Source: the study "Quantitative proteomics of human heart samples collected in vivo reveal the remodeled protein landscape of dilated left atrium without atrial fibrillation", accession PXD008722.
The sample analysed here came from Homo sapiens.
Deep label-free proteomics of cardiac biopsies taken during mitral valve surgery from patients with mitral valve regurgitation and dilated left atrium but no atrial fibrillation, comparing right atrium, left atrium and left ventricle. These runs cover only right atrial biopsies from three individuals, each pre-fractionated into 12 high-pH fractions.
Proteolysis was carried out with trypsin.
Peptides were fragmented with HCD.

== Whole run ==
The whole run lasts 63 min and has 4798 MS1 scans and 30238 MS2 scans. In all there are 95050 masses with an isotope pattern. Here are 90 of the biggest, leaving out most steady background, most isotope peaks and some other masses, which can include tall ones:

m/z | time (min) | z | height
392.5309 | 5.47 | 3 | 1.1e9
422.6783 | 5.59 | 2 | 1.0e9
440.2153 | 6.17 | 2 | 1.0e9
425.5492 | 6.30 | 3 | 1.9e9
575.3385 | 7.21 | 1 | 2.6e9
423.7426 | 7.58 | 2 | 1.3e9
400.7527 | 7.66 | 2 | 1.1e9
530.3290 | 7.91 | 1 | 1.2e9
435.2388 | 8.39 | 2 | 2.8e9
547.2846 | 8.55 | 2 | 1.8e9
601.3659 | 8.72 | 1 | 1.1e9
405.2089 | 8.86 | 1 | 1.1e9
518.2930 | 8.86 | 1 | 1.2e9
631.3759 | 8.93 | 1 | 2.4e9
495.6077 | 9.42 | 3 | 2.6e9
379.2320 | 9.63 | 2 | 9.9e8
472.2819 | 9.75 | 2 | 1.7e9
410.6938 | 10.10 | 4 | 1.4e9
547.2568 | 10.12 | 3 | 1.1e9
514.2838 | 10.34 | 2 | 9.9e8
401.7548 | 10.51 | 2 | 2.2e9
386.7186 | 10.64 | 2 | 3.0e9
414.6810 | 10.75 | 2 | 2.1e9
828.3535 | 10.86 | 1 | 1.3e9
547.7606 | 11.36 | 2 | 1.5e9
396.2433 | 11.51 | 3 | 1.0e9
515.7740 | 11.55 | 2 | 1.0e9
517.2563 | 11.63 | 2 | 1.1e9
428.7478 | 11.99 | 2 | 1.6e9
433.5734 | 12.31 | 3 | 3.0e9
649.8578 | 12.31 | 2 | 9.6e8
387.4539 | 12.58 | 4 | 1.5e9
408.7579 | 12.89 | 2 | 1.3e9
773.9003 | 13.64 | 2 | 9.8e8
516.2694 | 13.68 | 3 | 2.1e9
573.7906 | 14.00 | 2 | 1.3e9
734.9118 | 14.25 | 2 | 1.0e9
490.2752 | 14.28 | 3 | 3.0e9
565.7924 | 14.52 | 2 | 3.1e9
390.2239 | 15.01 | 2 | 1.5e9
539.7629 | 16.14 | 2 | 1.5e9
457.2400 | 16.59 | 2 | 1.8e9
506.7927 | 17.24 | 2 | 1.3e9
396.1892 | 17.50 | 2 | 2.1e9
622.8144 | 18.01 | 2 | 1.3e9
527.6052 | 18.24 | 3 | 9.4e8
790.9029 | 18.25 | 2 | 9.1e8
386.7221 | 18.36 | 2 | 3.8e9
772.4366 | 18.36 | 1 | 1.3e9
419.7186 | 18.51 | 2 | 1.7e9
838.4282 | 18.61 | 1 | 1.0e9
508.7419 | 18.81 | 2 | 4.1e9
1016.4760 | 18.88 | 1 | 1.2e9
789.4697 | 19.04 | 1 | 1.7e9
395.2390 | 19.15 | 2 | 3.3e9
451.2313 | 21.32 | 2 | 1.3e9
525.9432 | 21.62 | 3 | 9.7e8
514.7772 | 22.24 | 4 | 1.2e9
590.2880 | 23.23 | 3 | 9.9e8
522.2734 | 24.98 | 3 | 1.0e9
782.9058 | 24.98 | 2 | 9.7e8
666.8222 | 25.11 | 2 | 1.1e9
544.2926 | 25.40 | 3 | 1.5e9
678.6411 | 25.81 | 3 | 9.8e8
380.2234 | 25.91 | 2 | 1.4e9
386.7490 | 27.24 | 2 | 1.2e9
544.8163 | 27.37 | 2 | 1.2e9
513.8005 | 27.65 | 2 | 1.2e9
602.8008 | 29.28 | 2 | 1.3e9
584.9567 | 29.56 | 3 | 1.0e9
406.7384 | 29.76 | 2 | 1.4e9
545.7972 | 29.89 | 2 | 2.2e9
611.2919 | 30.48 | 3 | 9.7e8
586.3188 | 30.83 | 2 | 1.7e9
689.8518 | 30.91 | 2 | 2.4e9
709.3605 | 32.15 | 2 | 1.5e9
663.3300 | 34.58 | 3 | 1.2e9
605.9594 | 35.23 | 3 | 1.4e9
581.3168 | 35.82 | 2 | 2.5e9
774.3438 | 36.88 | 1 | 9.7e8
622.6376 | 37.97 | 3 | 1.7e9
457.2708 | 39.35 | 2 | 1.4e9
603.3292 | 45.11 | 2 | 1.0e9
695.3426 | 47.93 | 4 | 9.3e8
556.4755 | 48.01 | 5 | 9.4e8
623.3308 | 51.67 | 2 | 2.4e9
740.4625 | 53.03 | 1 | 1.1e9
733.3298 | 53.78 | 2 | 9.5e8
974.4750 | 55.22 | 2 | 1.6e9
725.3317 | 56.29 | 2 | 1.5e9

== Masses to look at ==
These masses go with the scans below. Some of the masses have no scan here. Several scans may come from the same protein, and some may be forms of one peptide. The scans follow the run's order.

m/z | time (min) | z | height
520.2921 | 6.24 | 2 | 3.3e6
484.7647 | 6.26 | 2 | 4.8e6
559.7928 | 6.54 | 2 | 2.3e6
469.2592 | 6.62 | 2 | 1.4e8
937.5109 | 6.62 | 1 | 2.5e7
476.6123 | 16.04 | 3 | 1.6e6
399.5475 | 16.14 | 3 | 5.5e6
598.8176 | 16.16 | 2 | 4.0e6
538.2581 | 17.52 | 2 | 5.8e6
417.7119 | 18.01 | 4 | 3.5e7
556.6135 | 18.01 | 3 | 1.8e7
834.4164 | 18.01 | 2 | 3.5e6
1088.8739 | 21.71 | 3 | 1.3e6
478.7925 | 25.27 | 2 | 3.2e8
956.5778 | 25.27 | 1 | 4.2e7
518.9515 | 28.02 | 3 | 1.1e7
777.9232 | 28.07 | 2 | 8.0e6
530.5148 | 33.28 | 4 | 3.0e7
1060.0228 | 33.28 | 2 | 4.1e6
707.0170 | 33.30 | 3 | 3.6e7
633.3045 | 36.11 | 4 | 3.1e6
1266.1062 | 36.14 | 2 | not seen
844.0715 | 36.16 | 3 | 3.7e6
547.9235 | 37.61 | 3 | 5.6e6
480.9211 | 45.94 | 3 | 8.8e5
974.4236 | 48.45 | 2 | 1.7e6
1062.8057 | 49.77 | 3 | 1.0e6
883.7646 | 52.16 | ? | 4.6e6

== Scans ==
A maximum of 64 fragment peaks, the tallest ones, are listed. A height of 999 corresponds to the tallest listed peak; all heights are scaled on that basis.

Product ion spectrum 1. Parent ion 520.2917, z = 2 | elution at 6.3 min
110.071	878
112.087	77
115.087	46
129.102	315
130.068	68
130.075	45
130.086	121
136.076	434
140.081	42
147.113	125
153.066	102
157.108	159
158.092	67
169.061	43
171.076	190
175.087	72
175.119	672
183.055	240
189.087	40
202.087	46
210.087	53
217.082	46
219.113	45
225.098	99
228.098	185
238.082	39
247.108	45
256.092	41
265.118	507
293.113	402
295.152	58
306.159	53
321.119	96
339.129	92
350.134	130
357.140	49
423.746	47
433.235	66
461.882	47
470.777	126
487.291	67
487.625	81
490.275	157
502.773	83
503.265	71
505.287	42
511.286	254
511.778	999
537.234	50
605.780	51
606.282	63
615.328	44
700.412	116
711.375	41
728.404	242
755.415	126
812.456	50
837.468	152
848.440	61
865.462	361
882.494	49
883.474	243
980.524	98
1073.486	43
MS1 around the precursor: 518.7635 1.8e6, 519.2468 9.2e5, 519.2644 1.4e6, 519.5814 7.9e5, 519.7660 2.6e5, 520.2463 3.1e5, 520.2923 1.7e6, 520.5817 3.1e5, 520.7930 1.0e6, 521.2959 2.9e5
Assigned peaks:
- y1, 175.12
- y7, 755.42
- y8, 883.47
- b7, 728.40
- b8, 865.46
- b8 2+, 433.24
- y1-H2O, 157.11
- y1-NH3, 158.09
- y2-NH3, 295.15
- b7-NH3, 711.38
- b8-NH3, 848.44
- a7, 700.41
- a8, 837.47
- parent-H2O 2+, 511.29
- parent-NH3 2+, 511.78
- imm H, 110.07
- imm R-NH3, 112.09
Hits:
1) RQSVSGLHR | secure, 99%

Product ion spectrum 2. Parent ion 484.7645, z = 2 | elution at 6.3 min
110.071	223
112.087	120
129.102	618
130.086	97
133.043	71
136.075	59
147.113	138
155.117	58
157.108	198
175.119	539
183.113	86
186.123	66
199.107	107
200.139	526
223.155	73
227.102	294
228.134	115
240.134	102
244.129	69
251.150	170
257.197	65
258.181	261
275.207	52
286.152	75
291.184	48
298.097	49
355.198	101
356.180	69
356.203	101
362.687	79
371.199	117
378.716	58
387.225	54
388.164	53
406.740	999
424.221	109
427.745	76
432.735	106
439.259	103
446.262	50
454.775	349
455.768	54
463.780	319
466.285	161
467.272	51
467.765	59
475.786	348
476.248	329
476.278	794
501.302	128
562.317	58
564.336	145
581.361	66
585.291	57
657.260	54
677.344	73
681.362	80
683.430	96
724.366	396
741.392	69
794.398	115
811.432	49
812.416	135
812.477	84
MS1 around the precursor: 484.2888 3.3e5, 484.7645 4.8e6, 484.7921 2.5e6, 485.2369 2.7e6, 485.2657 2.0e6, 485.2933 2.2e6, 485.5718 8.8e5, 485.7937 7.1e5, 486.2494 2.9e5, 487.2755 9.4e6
Assigned peaks:
- y1, 175.12
- y4, 581.36
- y4 2+, 291.18
- y5, 741.39
- y5 2+, 371.20
- y6 2+, 427.75
- b2, 228.13
- b3, 388.16
- y1-H2O, 157.11
- y4-NH3, 564.34
- y5-NH3, 724.37
- y5-NH3 2+, 362.69
- a2, 200.14
- parent-NH3 2+, 476.25
- imm H, 110.07
- imm R-NH3, 112.09
- imm C(cam), 133.04
Hits:
1) NIC[+57.0215]HLRR | probable, 95%

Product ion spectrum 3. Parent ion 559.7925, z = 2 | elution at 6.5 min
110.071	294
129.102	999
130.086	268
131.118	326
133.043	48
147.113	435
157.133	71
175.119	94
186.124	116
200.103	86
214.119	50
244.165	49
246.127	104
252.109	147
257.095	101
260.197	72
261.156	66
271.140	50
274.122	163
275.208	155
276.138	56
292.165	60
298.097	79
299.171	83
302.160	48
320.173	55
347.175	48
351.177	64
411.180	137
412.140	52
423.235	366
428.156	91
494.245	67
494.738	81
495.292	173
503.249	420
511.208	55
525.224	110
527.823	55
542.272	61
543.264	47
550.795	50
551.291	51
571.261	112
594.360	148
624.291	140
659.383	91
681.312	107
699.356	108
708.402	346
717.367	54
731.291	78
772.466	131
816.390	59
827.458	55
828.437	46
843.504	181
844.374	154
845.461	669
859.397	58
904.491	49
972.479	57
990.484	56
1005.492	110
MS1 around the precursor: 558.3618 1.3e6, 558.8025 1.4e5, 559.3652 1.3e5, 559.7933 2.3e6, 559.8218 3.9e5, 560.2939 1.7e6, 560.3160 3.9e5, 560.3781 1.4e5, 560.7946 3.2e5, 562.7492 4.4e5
Assigned peaks:
- y1, 147.11
- y2, 275.21
- y4, 495.29
- y5, 594.36
- y6, 708.40
- y7, 845.46
- y7 2+, 423.24
- y8, 1005.49
- y8 2+, 503.25
- b2, 274.12
- b3, 411.18
- b4, 525.22
- b5, 624.29
- b6, 681.31
- b7, 844.37
- b8, 972.48
- y1-H2O, 129.10
- y1-NH3, 130.09
- y7-NH3, 828.44
- y8-NH3 2+, 494.74
- a2, 246.13
- internal NV-CO, 186.12
- internal NV, 214.12
- internal HN, 252.11
- internal NVG, 271.14
- internal YK, 292.17
- internal C[+57.0215]H, 298.10
- internal HNV, 351.18
- internal C[+57.0215]HN, 412.14
- internal C[+57.0215]HNV, 511.21
- imm H, 110.07
- imm C(cam), 133.04
Hits:
1) LC[+57.0215]HNVGYKK | secure, 99%

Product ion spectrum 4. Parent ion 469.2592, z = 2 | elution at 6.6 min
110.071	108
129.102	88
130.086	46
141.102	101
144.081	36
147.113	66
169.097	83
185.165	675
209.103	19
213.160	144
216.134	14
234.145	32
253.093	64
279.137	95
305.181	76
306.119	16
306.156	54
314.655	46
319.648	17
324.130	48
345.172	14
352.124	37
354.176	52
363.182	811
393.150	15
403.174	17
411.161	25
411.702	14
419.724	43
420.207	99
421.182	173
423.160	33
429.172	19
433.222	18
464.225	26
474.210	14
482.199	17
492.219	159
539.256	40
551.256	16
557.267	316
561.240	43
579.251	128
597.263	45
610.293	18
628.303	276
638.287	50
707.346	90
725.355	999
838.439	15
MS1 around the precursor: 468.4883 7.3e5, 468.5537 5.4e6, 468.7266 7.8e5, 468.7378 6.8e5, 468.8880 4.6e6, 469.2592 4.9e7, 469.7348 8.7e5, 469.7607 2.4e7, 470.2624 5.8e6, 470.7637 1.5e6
Assigned peaks:
- y1, 147.11
- y2, 234.15
- y3, 305.18
- y4, 420.21
- y5, 557.27
- y5 2+, 279.14
- y6, 628.30
- y6 2+, 314.66
- y7, 725.36
- y7 2+, 363.18
- y8, 838.44
- y8 2+, 419.72
- b2, 213.16
- y1-H2O, 129.10
- y1-NH3, 130.09
- y2-H2O, 216.13
- y5-H2O, 539.26
- y6-H2O, 610.29
- y7-H2O, 707.35
- y7-H2O 2+, 354.18
- a2, 185.17
- internal PA-CO, 141.10
- internal PA, 169.10
- internal AH, 209.10
- internal HD, 253.09
- internal PAH, 306.16
- internal AHD, 324.13
- internal HDAS, 411.16
- internal PAHD, 421.18
- internal PAHDA, 492.22
- internal PAHDAS, 579.25
- imm H, 110.07
Hits:
1) VLPAHDASK | secure, 99%

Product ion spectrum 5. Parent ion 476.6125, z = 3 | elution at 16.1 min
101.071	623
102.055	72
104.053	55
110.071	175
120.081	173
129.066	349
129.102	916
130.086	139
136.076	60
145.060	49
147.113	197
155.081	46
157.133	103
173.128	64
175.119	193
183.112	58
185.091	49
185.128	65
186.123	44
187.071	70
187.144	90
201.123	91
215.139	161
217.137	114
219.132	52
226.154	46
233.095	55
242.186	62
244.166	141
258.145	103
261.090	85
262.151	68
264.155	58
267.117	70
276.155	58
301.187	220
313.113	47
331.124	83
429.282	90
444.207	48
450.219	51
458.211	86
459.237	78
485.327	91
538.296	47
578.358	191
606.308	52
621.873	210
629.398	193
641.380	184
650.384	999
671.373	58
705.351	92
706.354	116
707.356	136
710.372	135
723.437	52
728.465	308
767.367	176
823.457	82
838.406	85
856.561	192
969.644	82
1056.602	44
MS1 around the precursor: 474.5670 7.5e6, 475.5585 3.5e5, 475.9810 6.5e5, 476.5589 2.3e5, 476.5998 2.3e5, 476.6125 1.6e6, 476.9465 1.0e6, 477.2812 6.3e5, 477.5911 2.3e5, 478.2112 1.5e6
Assigned peaks:
- y1, 147.11
- y2, 244.17
- y3, 301.19
- y4, 429.28
- y6, 629.40
- y7, 728.47
- y8, 856.56
- y9, 969.64
- y9 2+, 485.33
- y11 2+, 578.36
- y12 2+, 621.87
- y13 2+, 650.38
- b2, 129.07
- y1-H2O, 129.10
- y1-NH3, 130.09
- y2-H2O, 226.15
- y13-H2O 2+, 641.38
- a2, 101.07
- internal GS, 145.06
- internal GP, 155.08
- internal VT-CO, 173.13
- internal VT-H2O, 183.11
- internal KG, 186.12
- internal GE, 187.07
- internal VT, 201.12
- internal LK, 242.19
- internal GSGE, 331.12
- imm E, 102.06
Hits:
1) GAGSGELKVTVKGPK | secure, 99%

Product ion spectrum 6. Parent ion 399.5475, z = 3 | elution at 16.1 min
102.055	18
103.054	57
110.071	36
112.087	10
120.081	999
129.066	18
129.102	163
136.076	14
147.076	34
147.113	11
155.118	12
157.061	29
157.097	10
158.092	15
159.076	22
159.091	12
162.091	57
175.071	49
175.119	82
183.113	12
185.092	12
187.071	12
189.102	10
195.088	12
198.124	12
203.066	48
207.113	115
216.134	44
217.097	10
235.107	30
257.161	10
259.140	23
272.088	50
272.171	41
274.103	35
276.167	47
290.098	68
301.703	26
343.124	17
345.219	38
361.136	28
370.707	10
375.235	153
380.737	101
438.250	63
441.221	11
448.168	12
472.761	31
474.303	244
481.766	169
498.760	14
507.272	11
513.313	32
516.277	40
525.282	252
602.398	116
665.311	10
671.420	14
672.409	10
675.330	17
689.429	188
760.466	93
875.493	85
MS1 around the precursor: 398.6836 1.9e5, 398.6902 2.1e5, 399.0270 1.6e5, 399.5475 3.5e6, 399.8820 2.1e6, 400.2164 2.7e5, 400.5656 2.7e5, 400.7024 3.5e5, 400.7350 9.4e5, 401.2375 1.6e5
Assigned peaks:
- y1, 175.12
- y2, 276.17
- y3, 375.24
- y4, 474.30
- y5, 602.40
- y5 2+, 301.70
- y6, 689.43
- y6 2+, 345.22
- y7, 760.47
- y7 2+, 380.74
- y8, 875.49
- y8 2+, 438.25
- y9 2+, 481.77
- y10 2+, 525.28
- b2, 235.11
- y1-NH3, 158.09
- y2-NH3, 259.14
- y6-H2O, 671.42
- y6-NH3, 672.41
- y9-H2O 2+, 472.76
- y10-H2O 2+, 516.28
- b2-H2O, 217.10
- a2, 207.11
- internal SS-CO, 147.08
- internal SS-H2O, 157.06
- internal AS, 159.08
- internal SS, 175.07
- internal DA, 187.07
- internal SK-H2O, 198.12
- internal SD, 203.07
- internal SK, 216.13
- internal SSD-H2O, 272.09
- internal SDA, 274.10
- internal SSD, 290.10
- internal SSDA, 361.14
- imm R-NH3, 112.09
- imm F, 120.08
Hits:
1) FSSDASKVVTR | secure, 99%

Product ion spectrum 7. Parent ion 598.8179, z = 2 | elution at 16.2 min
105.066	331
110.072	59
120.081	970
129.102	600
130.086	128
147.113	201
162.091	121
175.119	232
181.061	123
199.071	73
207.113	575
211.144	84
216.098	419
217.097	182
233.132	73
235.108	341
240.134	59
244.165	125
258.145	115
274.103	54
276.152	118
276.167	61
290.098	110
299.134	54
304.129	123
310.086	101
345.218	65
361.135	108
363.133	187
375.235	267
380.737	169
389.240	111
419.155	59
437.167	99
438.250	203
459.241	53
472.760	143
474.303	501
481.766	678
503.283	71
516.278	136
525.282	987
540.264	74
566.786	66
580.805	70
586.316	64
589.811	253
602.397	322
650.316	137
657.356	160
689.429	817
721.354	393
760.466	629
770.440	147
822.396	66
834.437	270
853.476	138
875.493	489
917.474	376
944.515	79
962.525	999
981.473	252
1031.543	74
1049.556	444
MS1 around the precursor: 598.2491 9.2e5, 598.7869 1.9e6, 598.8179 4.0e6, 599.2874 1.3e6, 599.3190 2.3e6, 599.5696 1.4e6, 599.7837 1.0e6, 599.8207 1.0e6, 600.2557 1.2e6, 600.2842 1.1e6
The same neutral mass as scan 6, at another charge and at about the same time. The peaks in common include that scan's y6, y6 2+, y7, y7 2+, y8, y8 2+, y9 2+ and y10 2+.
Assigned peaks:
- y1, 175.12
- y2, 276.17
- y3, 375.24
- y4, 474.30
- y5, 602.40
- y6, 689.43
- y6 2+, 345.22
- y7, 760.47
- y7 2+, 380.74
- y8, 875.49
- y8 2+, 438.25
- y9, 962.53
- y9 2+, 481.77
- y10, 1049.56
- y10 2+, 525.28
- b2, 235.11
- b4, 437.17
- b8, 822.40
- y9-H2O, 944.52
- y9-H2O 2+, 472.76
- y10-H2O, 1031.54
- y10-H2O 2+, 516.28
- b2-H2O, 217.10
- b3-H2O, 304.13
- b4-H2O, 419.16
- a2, 207.11
- parent-H2O 2+, 589.81
- internal SDA, 274.10
- internal SSD, 290.10
- internal SSDA, 361.14
- imm F, 120.08
Hits:
1) FSSDASKVVTR | secure, 99%

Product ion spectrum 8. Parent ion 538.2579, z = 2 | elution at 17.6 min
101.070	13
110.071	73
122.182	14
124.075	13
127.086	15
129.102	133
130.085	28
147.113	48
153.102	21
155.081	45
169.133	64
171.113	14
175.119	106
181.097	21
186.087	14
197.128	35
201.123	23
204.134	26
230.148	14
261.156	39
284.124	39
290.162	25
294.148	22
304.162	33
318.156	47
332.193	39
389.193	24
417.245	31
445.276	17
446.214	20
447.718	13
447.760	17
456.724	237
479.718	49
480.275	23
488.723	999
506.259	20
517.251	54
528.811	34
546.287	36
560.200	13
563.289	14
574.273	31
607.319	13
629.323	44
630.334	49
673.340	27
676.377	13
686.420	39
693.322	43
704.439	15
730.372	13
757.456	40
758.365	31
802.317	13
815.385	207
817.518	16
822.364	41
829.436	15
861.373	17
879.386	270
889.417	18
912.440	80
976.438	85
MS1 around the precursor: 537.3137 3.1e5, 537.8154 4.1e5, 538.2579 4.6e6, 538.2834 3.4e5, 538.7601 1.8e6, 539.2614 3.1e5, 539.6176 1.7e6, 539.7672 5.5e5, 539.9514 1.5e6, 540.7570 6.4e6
Assigned peaks:
- y1, 175.12
- y2, 304.16
- y3, 417.25
- y4, 546.29
- y5, 693.32
- y6, 822.36
- y7, 879.39
- y8, 976.44
- y8 2+, 488.72
- b2, 197.13
- y5-CH4SO, 629.32
- y6-CH4SO, 758.37
- y7-CH4SO, 815.39
- y7-H2O, 861.37
- y8-CH4SO, 912.44
- y8-CH4SO 2+, 456.72
- y8-H2O 2+, 479.72
- a2, 169.13
- parent-CH4SO 2+, 506.26
- internal PG-CO, 127.09
- internal PG, 155.08
- internal PGE, 284.12
- internal PGEM[+15.9949]E, 560.20
Hits:
1) VPGEM[+15.9949]EIER | secure, 99%

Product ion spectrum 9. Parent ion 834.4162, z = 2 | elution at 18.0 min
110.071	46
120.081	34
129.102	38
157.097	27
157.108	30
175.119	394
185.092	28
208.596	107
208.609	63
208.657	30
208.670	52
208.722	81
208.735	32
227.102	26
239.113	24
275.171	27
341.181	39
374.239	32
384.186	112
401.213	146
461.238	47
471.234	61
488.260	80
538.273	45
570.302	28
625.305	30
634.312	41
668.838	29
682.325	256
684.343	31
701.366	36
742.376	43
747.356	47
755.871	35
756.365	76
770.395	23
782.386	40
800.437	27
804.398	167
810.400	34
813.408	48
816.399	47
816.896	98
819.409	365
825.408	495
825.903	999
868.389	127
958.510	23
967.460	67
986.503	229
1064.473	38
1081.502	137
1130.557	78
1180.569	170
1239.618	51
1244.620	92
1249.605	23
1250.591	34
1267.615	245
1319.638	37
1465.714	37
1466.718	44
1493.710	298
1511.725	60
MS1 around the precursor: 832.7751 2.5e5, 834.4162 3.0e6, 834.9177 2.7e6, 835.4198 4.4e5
Assigned peaks:
- y1, 175.12
- y3, 401.21
- y4, 538.27
- y5, 625.31
- y6, 682.33
- y8, 868.39
- y9, 967.46
- y10, 1081.50
- y11, 1180.57
- y12 2+, 668.84
- y13 2+, 742.38
- b2, 185.09
- b4, 488.26
- b6, 701.37
- b7, 800.44
- b9, 986.50
- b11, 1130.56
- b12, 1267.62
- b12 2+, 634.31
- b14, 1493.71
- b14 2+, 747.36
- y1-H2O, 157.11
- y3-NH3, 384.19
- y10-NH3, 1064.47
- y12-NH3, 1319.64
- y13-H2O, 1465.71
- y13-NH3, 1466.72
- y14-NH3 2+, 782.39
- b4-NH3, 471.23
- b5-NH3, 570.30
- b6-NH3, 684.34
- b12-H2O, 1249.61
- b12-NH3, 1250.59
- a2, 157.10
- a9, 958.51
- a12, 1239.62
- parent-H2O 2+, 825.41
- parent-NH3 2+, 825.90
- internal PE, 227.10
- imm H, 110.07
- imm F, 120.08
Hits:
1) SPFRVNVGEGSHPER | secure, 99%

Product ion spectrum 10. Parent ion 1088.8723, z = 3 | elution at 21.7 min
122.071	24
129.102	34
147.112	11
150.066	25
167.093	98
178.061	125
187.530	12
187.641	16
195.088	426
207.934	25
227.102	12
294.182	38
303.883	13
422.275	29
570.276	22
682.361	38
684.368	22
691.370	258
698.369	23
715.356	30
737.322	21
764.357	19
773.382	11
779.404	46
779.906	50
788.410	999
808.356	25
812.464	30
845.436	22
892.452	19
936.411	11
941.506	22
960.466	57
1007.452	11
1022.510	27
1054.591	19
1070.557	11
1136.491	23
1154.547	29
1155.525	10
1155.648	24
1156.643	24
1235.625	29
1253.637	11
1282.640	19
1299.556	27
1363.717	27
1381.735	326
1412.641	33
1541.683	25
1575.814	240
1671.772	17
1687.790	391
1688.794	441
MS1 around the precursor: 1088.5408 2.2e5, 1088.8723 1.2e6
Assigned peaks: -
Hits: no confident match

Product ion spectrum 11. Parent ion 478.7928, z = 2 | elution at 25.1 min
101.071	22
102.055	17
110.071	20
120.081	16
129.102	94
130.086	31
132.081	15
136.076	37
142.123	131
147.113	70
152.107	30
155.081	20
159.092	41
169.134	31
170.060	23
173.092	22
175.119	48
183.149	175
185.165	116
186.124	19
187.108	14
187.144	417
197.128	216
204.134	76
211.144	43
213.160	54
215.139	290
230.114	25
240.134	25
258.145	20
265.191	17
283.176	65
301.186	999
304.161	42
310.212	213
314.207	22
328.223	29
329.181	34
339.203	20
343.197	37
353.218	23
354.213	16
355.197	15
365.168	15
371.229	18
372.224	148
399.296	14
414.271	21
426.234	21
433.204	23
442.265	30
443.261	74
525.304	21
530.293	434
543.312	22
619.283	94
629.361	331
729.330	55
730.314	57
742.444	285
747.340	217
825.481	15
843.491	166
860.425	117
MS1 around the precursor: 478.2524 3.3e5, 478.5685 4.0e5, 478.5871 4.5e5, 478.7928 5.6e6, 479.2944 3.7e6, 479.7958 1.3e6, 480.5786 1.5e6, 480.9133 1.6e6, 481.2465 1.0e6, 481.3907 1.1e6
Assigned peaks:
- y1, 147.11
- y2, 204.13
- y3, 301.19
- y4, 372.22
- y5, 443.26
- y6, 530.29
- y7, 629.36
- y8, 742.44
- y9, 843.49
- b2, 215.14
- b3, 328.22
- y1-H2O, 129.10
- y1-NH3, 130.09
- y2-H2O, 186.12
- y2-NH3, 187.11
- y3-H2O, 283.18
- y4-H2O, 354.21
- y4-NH3, 355.20
- y5-NH3, 426.23
- y9-H2O, 825.48
- b2-H2O, 197.13
- b3-H2O, 310.21
- a2, 187.14
- internal PG, 155.08
- internal LV-CO, 185.17
- internal LV, 213.16
- internal SAA, 230.11
- internal AAP, 240.13
- internal VSA, 258.15
- internal TLV, 314.21
- internal VSAA, 329.18
- internal LVSA, 371.23
Hits:
1) ITLVSAAPGK | secure, 99%

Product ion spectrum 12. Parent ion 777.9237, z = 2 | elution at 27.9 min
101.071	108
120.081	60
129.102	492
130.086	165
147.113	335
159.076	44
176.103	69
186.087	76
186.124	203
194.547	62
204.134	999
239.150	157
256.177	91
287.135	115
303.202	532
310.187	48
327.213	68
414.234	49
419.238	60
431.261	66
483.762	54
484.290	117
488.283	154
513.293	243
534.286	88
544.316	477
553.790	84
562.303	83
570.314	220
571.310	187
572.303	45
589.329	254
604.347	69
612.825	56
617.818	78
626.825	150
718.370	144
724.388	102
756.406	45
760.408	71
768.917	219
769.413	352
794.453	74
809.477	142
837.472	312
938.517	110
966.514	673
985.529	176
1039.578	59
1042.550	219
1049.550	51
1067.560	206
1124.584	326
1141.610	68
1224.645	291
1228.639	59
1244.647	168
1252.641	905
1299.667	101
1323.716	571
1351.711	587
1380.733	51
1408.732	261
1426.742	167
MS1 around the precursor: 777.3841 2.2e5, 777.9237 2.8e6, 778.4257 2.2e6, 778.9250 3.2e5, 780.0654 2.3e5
Assigned peaks:
- y1, 147.11
- y2, 204.13
- y3, 303.20
- y4, 431.26
- y5, 488.28
- y6, 589.33
- y7, 718.37
- y10, 985.53
- y11, 1042.55
- y12, 1228.64
- y13, 1299.67
- b2, 256.18
- b3, 327.21
- b4, 513.29
- b5, 570.31
- b7, 724.39
- b8, 837.47
- b8 2+, 419.24
- b9, 966.51
- b9 2+, 483.76
- b10, 1067.56
- b10 2+, 534.29
- b11, 1124.58
- b12, 1252.64
- b12 2+, 626.83
- b13, 1351.71
- b14, 1408.73
- y1-H2O, 129.10
- y1-NH3, 130.09
- y2-H2O, 186.12
- y4-NH3, 414.23
- y6-NH3, 572.30
- b2-NH3, 239.15
- b3-NH3, 310.19
- b10-H2O, 1049.55
- b11-H2O 2+, 553.79
- b12-H2O 2+, 617.82
- a8, 809.48
- a9, 938.52
- a12, 1224.65
- a13, 1323.72
- a14, 1380.73
- parent-H2O 2+, 768.92
- parent-NH3 2+, 769.41
- internal TG, 159.08
- internal GQ, 186.09
- internal TGQ, 287.14
- imm Q, 101.07
Hits:
1) VRAWGPGLETGQVGK | secure, 99%

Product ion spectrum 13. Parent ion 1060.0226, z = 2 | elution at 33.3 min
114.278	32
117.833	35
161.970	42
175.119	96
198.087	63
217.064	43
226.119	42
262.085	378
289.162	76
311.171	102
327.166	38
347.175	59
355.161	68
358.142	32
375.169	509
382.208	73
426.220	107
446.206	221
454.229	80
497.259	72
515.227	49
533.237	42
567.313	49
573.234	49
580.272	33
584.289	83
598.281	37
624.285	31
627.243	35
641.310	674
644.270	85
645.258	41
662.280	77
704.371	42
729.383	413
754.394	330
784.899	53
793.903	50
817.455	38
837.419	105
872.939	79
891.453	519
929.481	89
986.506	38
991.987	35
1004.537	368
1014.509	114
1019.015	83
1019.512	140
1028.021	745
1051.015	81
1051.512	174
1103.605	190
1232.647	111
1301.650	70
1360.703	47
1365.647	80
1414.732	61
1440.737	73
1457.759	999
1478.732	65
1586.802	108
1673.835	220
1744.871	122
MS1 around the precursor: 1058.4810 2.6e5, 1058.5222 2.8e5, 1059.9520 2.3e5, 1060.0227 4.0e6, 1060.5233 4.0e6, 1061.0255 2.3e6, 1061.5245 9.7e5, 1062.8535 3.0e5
Assigned peaks:
- y1, 175.12
- y2, 289.16
- y3, 426.22
- y4, 497.26
- y5, 584.29
- y6, 641.31
- y7, 754.39
- y8, 891.45
- y9, 1004.54
- y10, 1103.61
- y11, 1232.65
- y12, 1360.70
- y13, 1457.76
- y13 2+, 729.38
- y14, 1586.80
- y14 2+, 793.90
- y15, 1673.84
- y15 2+, 837.42
- y16, 1744.87
- y16 2+, 872.94
- y17 2+, 929.48
- y18 2+, 986.51
- b2, 262.09
- b3, 375.17
- b4, 446.21
- b5, 533.24
- b6, 662.28
- b12, 1365.65
- b13, 1478.73
- y6-NH3, 624.29
- y13-NH3, 1440.74
- y14-H2O 2+, 784.90
- b2-CH4SO, 198.09
- b3-CH4SO, 311.17
- b3-NH3, 358.14
- b4-CH4SO, 382.21
- b5-H2O, 515.23
- b6-CH4SO, 598.28
- b6-H2O, 644.27
- b6-NH3, 645.26
- b12-CH4SO, 1301.65
- b13-CH4SO, 1414.73
- a3, 347.18
- parent-CH4SO 2+, 1028.02
- parent-H2O 2+, 1051.02
- parent-NH3 2+, 1051.51
- internal PQ, 226.12
- internal EPQ, 355.16
- internal PQEV, 454.23
- internal PQEVL, 567.31
- internal PQEVLH, 704.37
Hits:
1) M[+15.9949]NLASEPQEVLHIGSAHNR | secure, 99%

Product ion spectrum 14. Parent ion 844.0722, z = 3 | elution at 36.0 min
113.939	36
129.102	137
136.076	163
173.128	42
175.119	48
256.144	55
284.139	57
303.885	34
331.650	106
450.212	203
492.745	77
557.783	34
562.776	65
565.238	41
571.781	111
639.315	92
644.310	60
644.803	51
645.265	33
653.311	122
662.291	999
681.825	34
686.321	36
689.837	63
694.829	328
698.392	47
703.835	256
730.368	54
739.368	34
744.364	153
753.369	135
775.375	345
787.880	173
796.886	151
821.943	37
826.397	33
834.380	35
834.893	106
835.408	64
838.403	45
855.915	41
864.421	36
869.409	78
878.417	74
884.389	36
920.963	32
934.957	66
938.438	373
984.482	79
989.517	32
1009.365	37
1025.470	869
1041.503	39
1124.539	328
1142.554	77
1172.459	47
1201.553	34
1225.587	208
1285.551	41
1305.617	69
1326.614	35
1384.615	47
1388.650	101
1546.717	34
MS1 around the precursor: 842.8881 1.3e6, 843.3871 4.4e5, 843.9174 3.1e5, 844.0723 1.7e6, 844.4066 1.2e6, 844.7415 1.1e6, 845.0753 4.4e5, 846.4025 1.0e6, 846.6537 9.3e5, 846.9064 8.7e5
Assigned peaks:
- y1, 175.12
- y4, 450.21
- y5, 565.24
- y6, 662.29
- y6 2+, 331.65
- y7, 775.38
- y8, 938.44
- y9, 1025.47
- y10, 1124.54
- y10 2+, 562.78
- y11, 1225.59
- y12, 1388.65
- y12 2+, 694.83
- y14, 1546.72
- y22 2+, 1201.55
- b6, 698.39
- b9, 984.48
- b9 2+, 492.75
- b10, 1041.50
- b11, 1142.55
- b11 2+, 571.78
- b12, 1305.62
- b12 2+, 653.31
- b13 2+, 703.84
- b14 2+, 753.37
- b15 2+, 796.89
- b16 2+, 878.42
- b17 2+, 934.96
- y6-NH3, 645.27
- y12-NH3 2+, 686.32
- b12-H2O 2+, 644.31
- b12-NH3 2+, 644.80
- b14-H2O 2+, 744.36
- b15-H2O 2+, 787.88
- b16-H2O 2+, 869.41
- imm Y, 136.08
Hits:
1) KANIRDNGDGTYTVSYLPDMSGR | secure, 99%

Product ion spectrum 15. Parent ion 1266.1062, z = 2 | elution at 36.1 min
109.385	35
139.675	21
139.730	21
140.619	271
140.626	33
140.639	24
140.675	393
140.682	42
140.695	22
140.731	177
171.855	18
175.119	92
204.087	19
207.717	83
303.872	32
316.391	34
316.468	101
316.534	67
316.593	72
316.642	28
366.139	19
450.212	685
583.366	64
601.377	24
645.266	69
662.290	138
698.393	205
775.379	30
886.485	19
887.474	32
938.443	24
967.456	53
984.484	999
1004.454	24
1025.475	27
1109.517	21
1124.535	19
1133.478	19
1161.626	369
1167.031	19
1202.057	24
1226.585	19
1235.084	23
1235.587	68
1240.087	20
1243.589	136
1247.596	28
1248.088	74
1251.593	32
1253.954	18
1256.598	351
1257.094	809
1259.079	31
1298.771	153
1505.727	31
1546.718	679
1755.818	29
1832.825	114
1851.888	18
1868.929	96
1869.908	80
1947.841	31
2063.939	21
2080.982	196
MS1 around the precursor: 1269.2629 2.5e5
Assigned peaks:
- y1, 175.12
- y4, 450.21
- y6, 662.29
- y7, 775.38
- y8, 938.44
- y9, 1025.48
- y10, 1124.54
- y14, 1546.72
- y17, 1832.83
- y18, 1947.84
- b5, 583.37
- b6, 698.39
- b9, 984.48
- b14, 1505.73
- b16, 1755.82
- b17, 1868.93
- b19, 2080.98
- y6-NH3, 645.27
- b9-NH3, 967.46
- b17-NH3, 1851.89
- b19-NH3, 2063.94
- parent-H2O 2+, 1256.60
- parent-NH3 2+, 1257.09
Hits:
1) KANIRDNGDGTYTVSYLPDMSGR with an M+1 precursor | probable, 90%

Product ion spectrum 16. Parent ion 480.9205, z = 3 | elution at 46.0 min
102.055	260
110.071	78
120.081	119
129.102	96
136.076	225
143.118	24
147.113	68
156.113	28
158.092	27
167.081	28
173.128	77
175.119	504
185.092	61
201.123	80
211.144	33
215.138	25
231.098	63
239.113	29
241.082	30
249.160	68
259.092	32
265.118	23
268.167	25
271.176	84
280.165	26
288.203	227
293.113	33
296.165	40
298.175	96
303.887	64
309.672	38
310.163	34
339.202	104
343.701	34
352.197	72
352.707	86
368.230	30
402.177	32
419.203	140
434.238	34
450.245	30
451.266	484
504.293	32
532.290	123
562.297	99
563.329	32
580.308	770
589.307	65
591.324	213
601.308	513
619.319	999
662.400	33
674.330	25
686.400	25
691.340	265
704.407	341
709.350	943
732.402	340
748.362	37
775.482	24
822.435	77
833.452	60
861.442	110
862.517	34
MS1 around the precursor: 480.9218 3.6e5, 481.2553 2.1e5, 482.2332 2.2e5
Assigned peaks:
- y1, 175.12
- y2, 288.20
- y3, 451.27
- y4, 580.31
- y5, 709.35
- y6, 822.44
- b3, 419.20
- b4, 532.29
- b5, 619.32
- b5 2+, 310.16
- b6, 732.40
- b7, 861.44
- y1-NH3, 158.09
- y2-NH3, 271.18
- y3-NH3, 434.24
- y4-H2O, 562.30
- y5-H2O, 691.34
- b3-NH3, 402.18
- b5-H2O, 601.31
- a4, 504.29
- a5, 591.32
- a6, 704.41
- a7, 833.45
- internal LS-CO, 173.13
- internal LS, 201.12
- internal EE-CO, 231.10
- internal EE-H2O, 241.08
- internal EE, 259.09
- internal EY-CO, 265.12
- internal EY, 293.11
- imm E, 102.06
- imm F, 120.08
- imm Y, 136.08
Hits:
1) FRDLSIEEYIR | secure, 99%

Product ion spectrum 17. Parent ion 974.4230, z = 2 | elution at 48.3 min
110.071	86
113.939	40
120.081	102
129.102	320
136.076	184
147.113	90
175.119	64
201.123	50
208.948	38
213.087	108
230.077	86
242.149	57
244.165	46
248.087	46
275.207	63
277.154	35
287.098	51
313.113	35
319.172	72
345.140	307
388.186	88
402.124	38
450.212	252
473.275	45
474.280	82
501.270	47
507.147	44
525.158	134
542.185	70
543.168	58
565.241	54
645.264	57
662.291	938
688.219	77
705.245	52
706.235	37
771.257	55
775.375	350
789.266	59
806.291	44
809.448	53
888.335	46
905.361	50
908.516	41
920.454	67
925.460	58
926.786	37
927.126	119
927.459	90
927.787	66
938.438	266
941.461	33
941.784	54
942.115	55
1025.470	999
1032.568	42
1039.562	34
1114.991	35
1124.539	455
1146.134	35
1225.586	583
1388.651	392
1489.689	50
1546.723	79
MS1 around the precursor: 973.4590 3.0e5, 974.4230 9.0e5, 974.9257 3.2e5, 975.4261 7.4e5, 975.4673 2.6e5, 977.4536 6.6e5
Compared with scan 14, the neutral mass is about 582.36 Da lighter. Shared peaks include that scan's y6, y7, y8, y9, y10, y11, y12 and y14. Shifted by that mass: that scan's b9 to 402.12 (b4 here).
Assigned peaks:
- y1, 175.12
- y3, 319.17
- y4, 450.21
- y5, 565.24
- y6, 662.29
- y7, 775.38
- y8, 938.44
- y9, 1025.47
- y10, 1124.54
- y11, 1225.59
- y12, 1388.65
- y13, 1489.69
- y14, 1546.72
- b2, 230.08
- b3, 287.10
- b4, 402.12
- y6-NH3, 645.26
- b6-H2O, 542.19
- b6-NH3, 543.17
- b7-H2O, 705.25
- b7-NH3, 706.24
- b8-H2O, 806.29
- b9-H2O, 905.36
- internal TV, 201.12
- internal PD, 213.09
- internal YL, 277.15
- imm Y, 136.08
Hits:
1) DNGDGTYTVSYLPDMSGR | secure, 99%

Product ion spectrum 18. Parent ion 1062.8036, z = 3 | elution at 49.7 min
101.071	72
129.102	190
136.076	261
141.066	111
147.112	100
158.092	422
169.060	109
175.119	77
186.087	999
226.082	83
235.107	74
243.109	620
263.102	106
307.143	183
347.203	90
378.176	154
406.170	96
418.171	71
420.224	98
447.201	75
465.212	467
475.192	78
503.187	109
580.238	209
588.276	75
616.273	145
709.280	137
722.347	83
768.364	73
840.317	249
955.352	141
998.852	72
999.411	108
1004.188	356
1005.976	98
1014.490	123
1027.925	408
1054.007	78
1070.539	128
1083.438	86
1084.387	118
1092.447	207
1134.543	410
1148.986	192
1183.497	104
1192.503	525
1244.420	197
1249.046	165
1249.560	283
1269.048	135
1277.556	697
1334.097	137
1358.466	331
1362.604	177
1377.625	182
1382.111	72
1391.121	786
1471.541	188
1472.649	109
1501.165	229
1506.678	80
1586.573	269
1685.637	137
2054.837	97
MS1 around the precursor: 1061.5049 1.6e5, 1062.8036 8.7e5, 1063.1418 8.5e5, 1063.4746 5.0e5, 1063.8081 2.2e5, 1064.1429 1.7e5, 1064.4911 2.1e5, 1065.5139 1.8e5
Assigned peaks:
- y1, 147.11
- y2, 307.14
- y4, 465.21
- y5, 580.24
- y6, 709.28
- y7, 840.32
- y8, 955.35
- y9, 1084.39
- y10, 1244.42
- y11, 1358.47
- y12, 1471.54
- y13, 1586.57
- y14, 1685.64
- y17 2+, 999.41
- y18, 2054.84
- y18 2+, 1027.93
- y19 2+, 1092.45
- y20 2+, 1148.99
- y21 2+, 1192.50
- y22 2+, 1249.05
- y23 2+, 1277.56
- y24 2+, 1334.10
- y25 2+, 1362.60
- y26 2+, 1391.12
- y27 2+, 1472.65
- y28 2+, 1501.17
- b2, 186.09
- b3, 243.11
- b4, 406.17
- y1-H2O, 129.10
- y4-H2O, 447.20
- y19-H2O 2+, 1083.44
- y21-H2O 2+, 1183.50
- y23-NH3 2+, 1269.05
- y26-H2O 2+, 1382.11
- b2-NH3, 169.06
- b3-NH3, 226.08
- b6-NH3, 503.19
- b7-NH3, 616.27
- a2, 158.09
- a4, 378.18
- imm Y, 136.08
Hits:
1) NAGYGGLGLSIEGPSKVDINC[+57.0215]EDMEDGTC[+57.0215]K | secure, 99%

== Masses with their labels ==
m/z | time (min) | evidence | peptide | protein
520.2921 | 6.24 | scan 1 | RQSVSGLHR | LRRC47
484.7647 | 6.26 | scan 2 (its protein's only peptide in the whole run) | NIC[+57.0215]HLRR | ECM1 (rests on one peptide)
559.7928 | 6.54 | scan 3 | LC[+57.0215]HNVGYKK | SFRP1
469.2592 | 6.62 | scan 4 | VLPAHDASK | FLNC
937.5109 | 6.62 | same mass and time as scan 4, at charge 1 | VLPAHDASK | FLNC
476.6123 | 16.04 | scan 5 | GAGSGELKVTVKGPK | FLNC (or a close relative)
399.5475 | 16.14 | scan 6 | FSSDASKVVTR | FLNC
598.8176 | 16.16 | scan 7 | FSSDASKVVTR | FLNC
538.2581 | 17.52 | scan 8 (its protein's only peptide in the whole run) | VPGEM[+15.9949]EIER | CYGB (rests on one peptide)
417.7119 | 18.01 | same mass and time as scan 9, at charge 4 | SPFRVNVGEGSHPER | FLNC
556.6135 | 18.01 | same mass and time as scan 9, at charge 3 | SPFRVNVGEGSHPER | FLNC
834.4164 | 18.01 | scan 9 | SPFRVNVGEGSHPER | FLNC
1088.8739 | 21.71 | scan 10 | unlabelled | -
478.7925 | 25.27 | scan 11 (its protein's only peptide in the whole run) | ITLVSAAPGK | ACOT13 (rests on one peptide)
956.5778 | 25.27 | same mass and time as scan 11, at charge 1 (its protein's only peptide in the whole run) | ITLVSAAPGK | ACOT13 (rests on one peptide)
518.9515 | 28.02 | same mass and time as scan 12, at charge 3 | VRAWGPGLETGQVGK | FLNC
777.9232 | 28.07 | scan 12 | VRAWGPGLETGQVGK | FLNC
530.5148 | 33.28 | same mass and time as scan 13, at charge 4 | M[+15.9949]NLASEPQEVLHIGSAHNR | PDLIM1
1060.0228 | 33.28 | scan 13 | M[+15.9949]NLASEPQEVLHIGSAHNR | PDLIM1
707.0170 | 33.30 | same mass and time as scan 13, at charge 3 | M[+15.9949]NLASEPQEVLHIGSAHNR | PDLIM1
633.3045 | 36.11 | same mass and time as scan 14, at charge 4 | KANIRDNGDGTYTVSYLPDMSGR | FLNC
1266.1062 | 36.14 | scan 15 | KANIRDNGDGTYTVSYLPDMSGR with an M+1 precursor | FLNC
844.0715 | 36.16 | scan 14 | KANIRDNGDGTYTVSYLPDMSGR | FLNC
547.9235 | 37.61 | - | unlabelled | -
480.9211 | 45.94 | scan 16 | FRDLSIEEYIR | RARS2
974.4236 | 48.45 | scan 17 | DNGDGTYTVSYLPDMSGR | FLNC
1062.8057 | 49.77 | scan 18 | NAGYGGLGLSIEGPSKVDINC[+57.0215]EDMEDGTC[+57.0215]K | FLNC
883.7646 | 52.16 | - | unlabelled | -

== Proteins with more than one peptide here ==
- Scans 4, 5, 6, 7, 9, 12, 14, 15, 17 and 18: 8 peptides of Filamin-C (FLNC, Q14315). These scans cover residues 503-517, 574-588, 752-766, 1533-1541, 1587-1609, 2068-2097 and 2631-2641 of its 2725 residues. 1 of the peptides could also come from a close relative.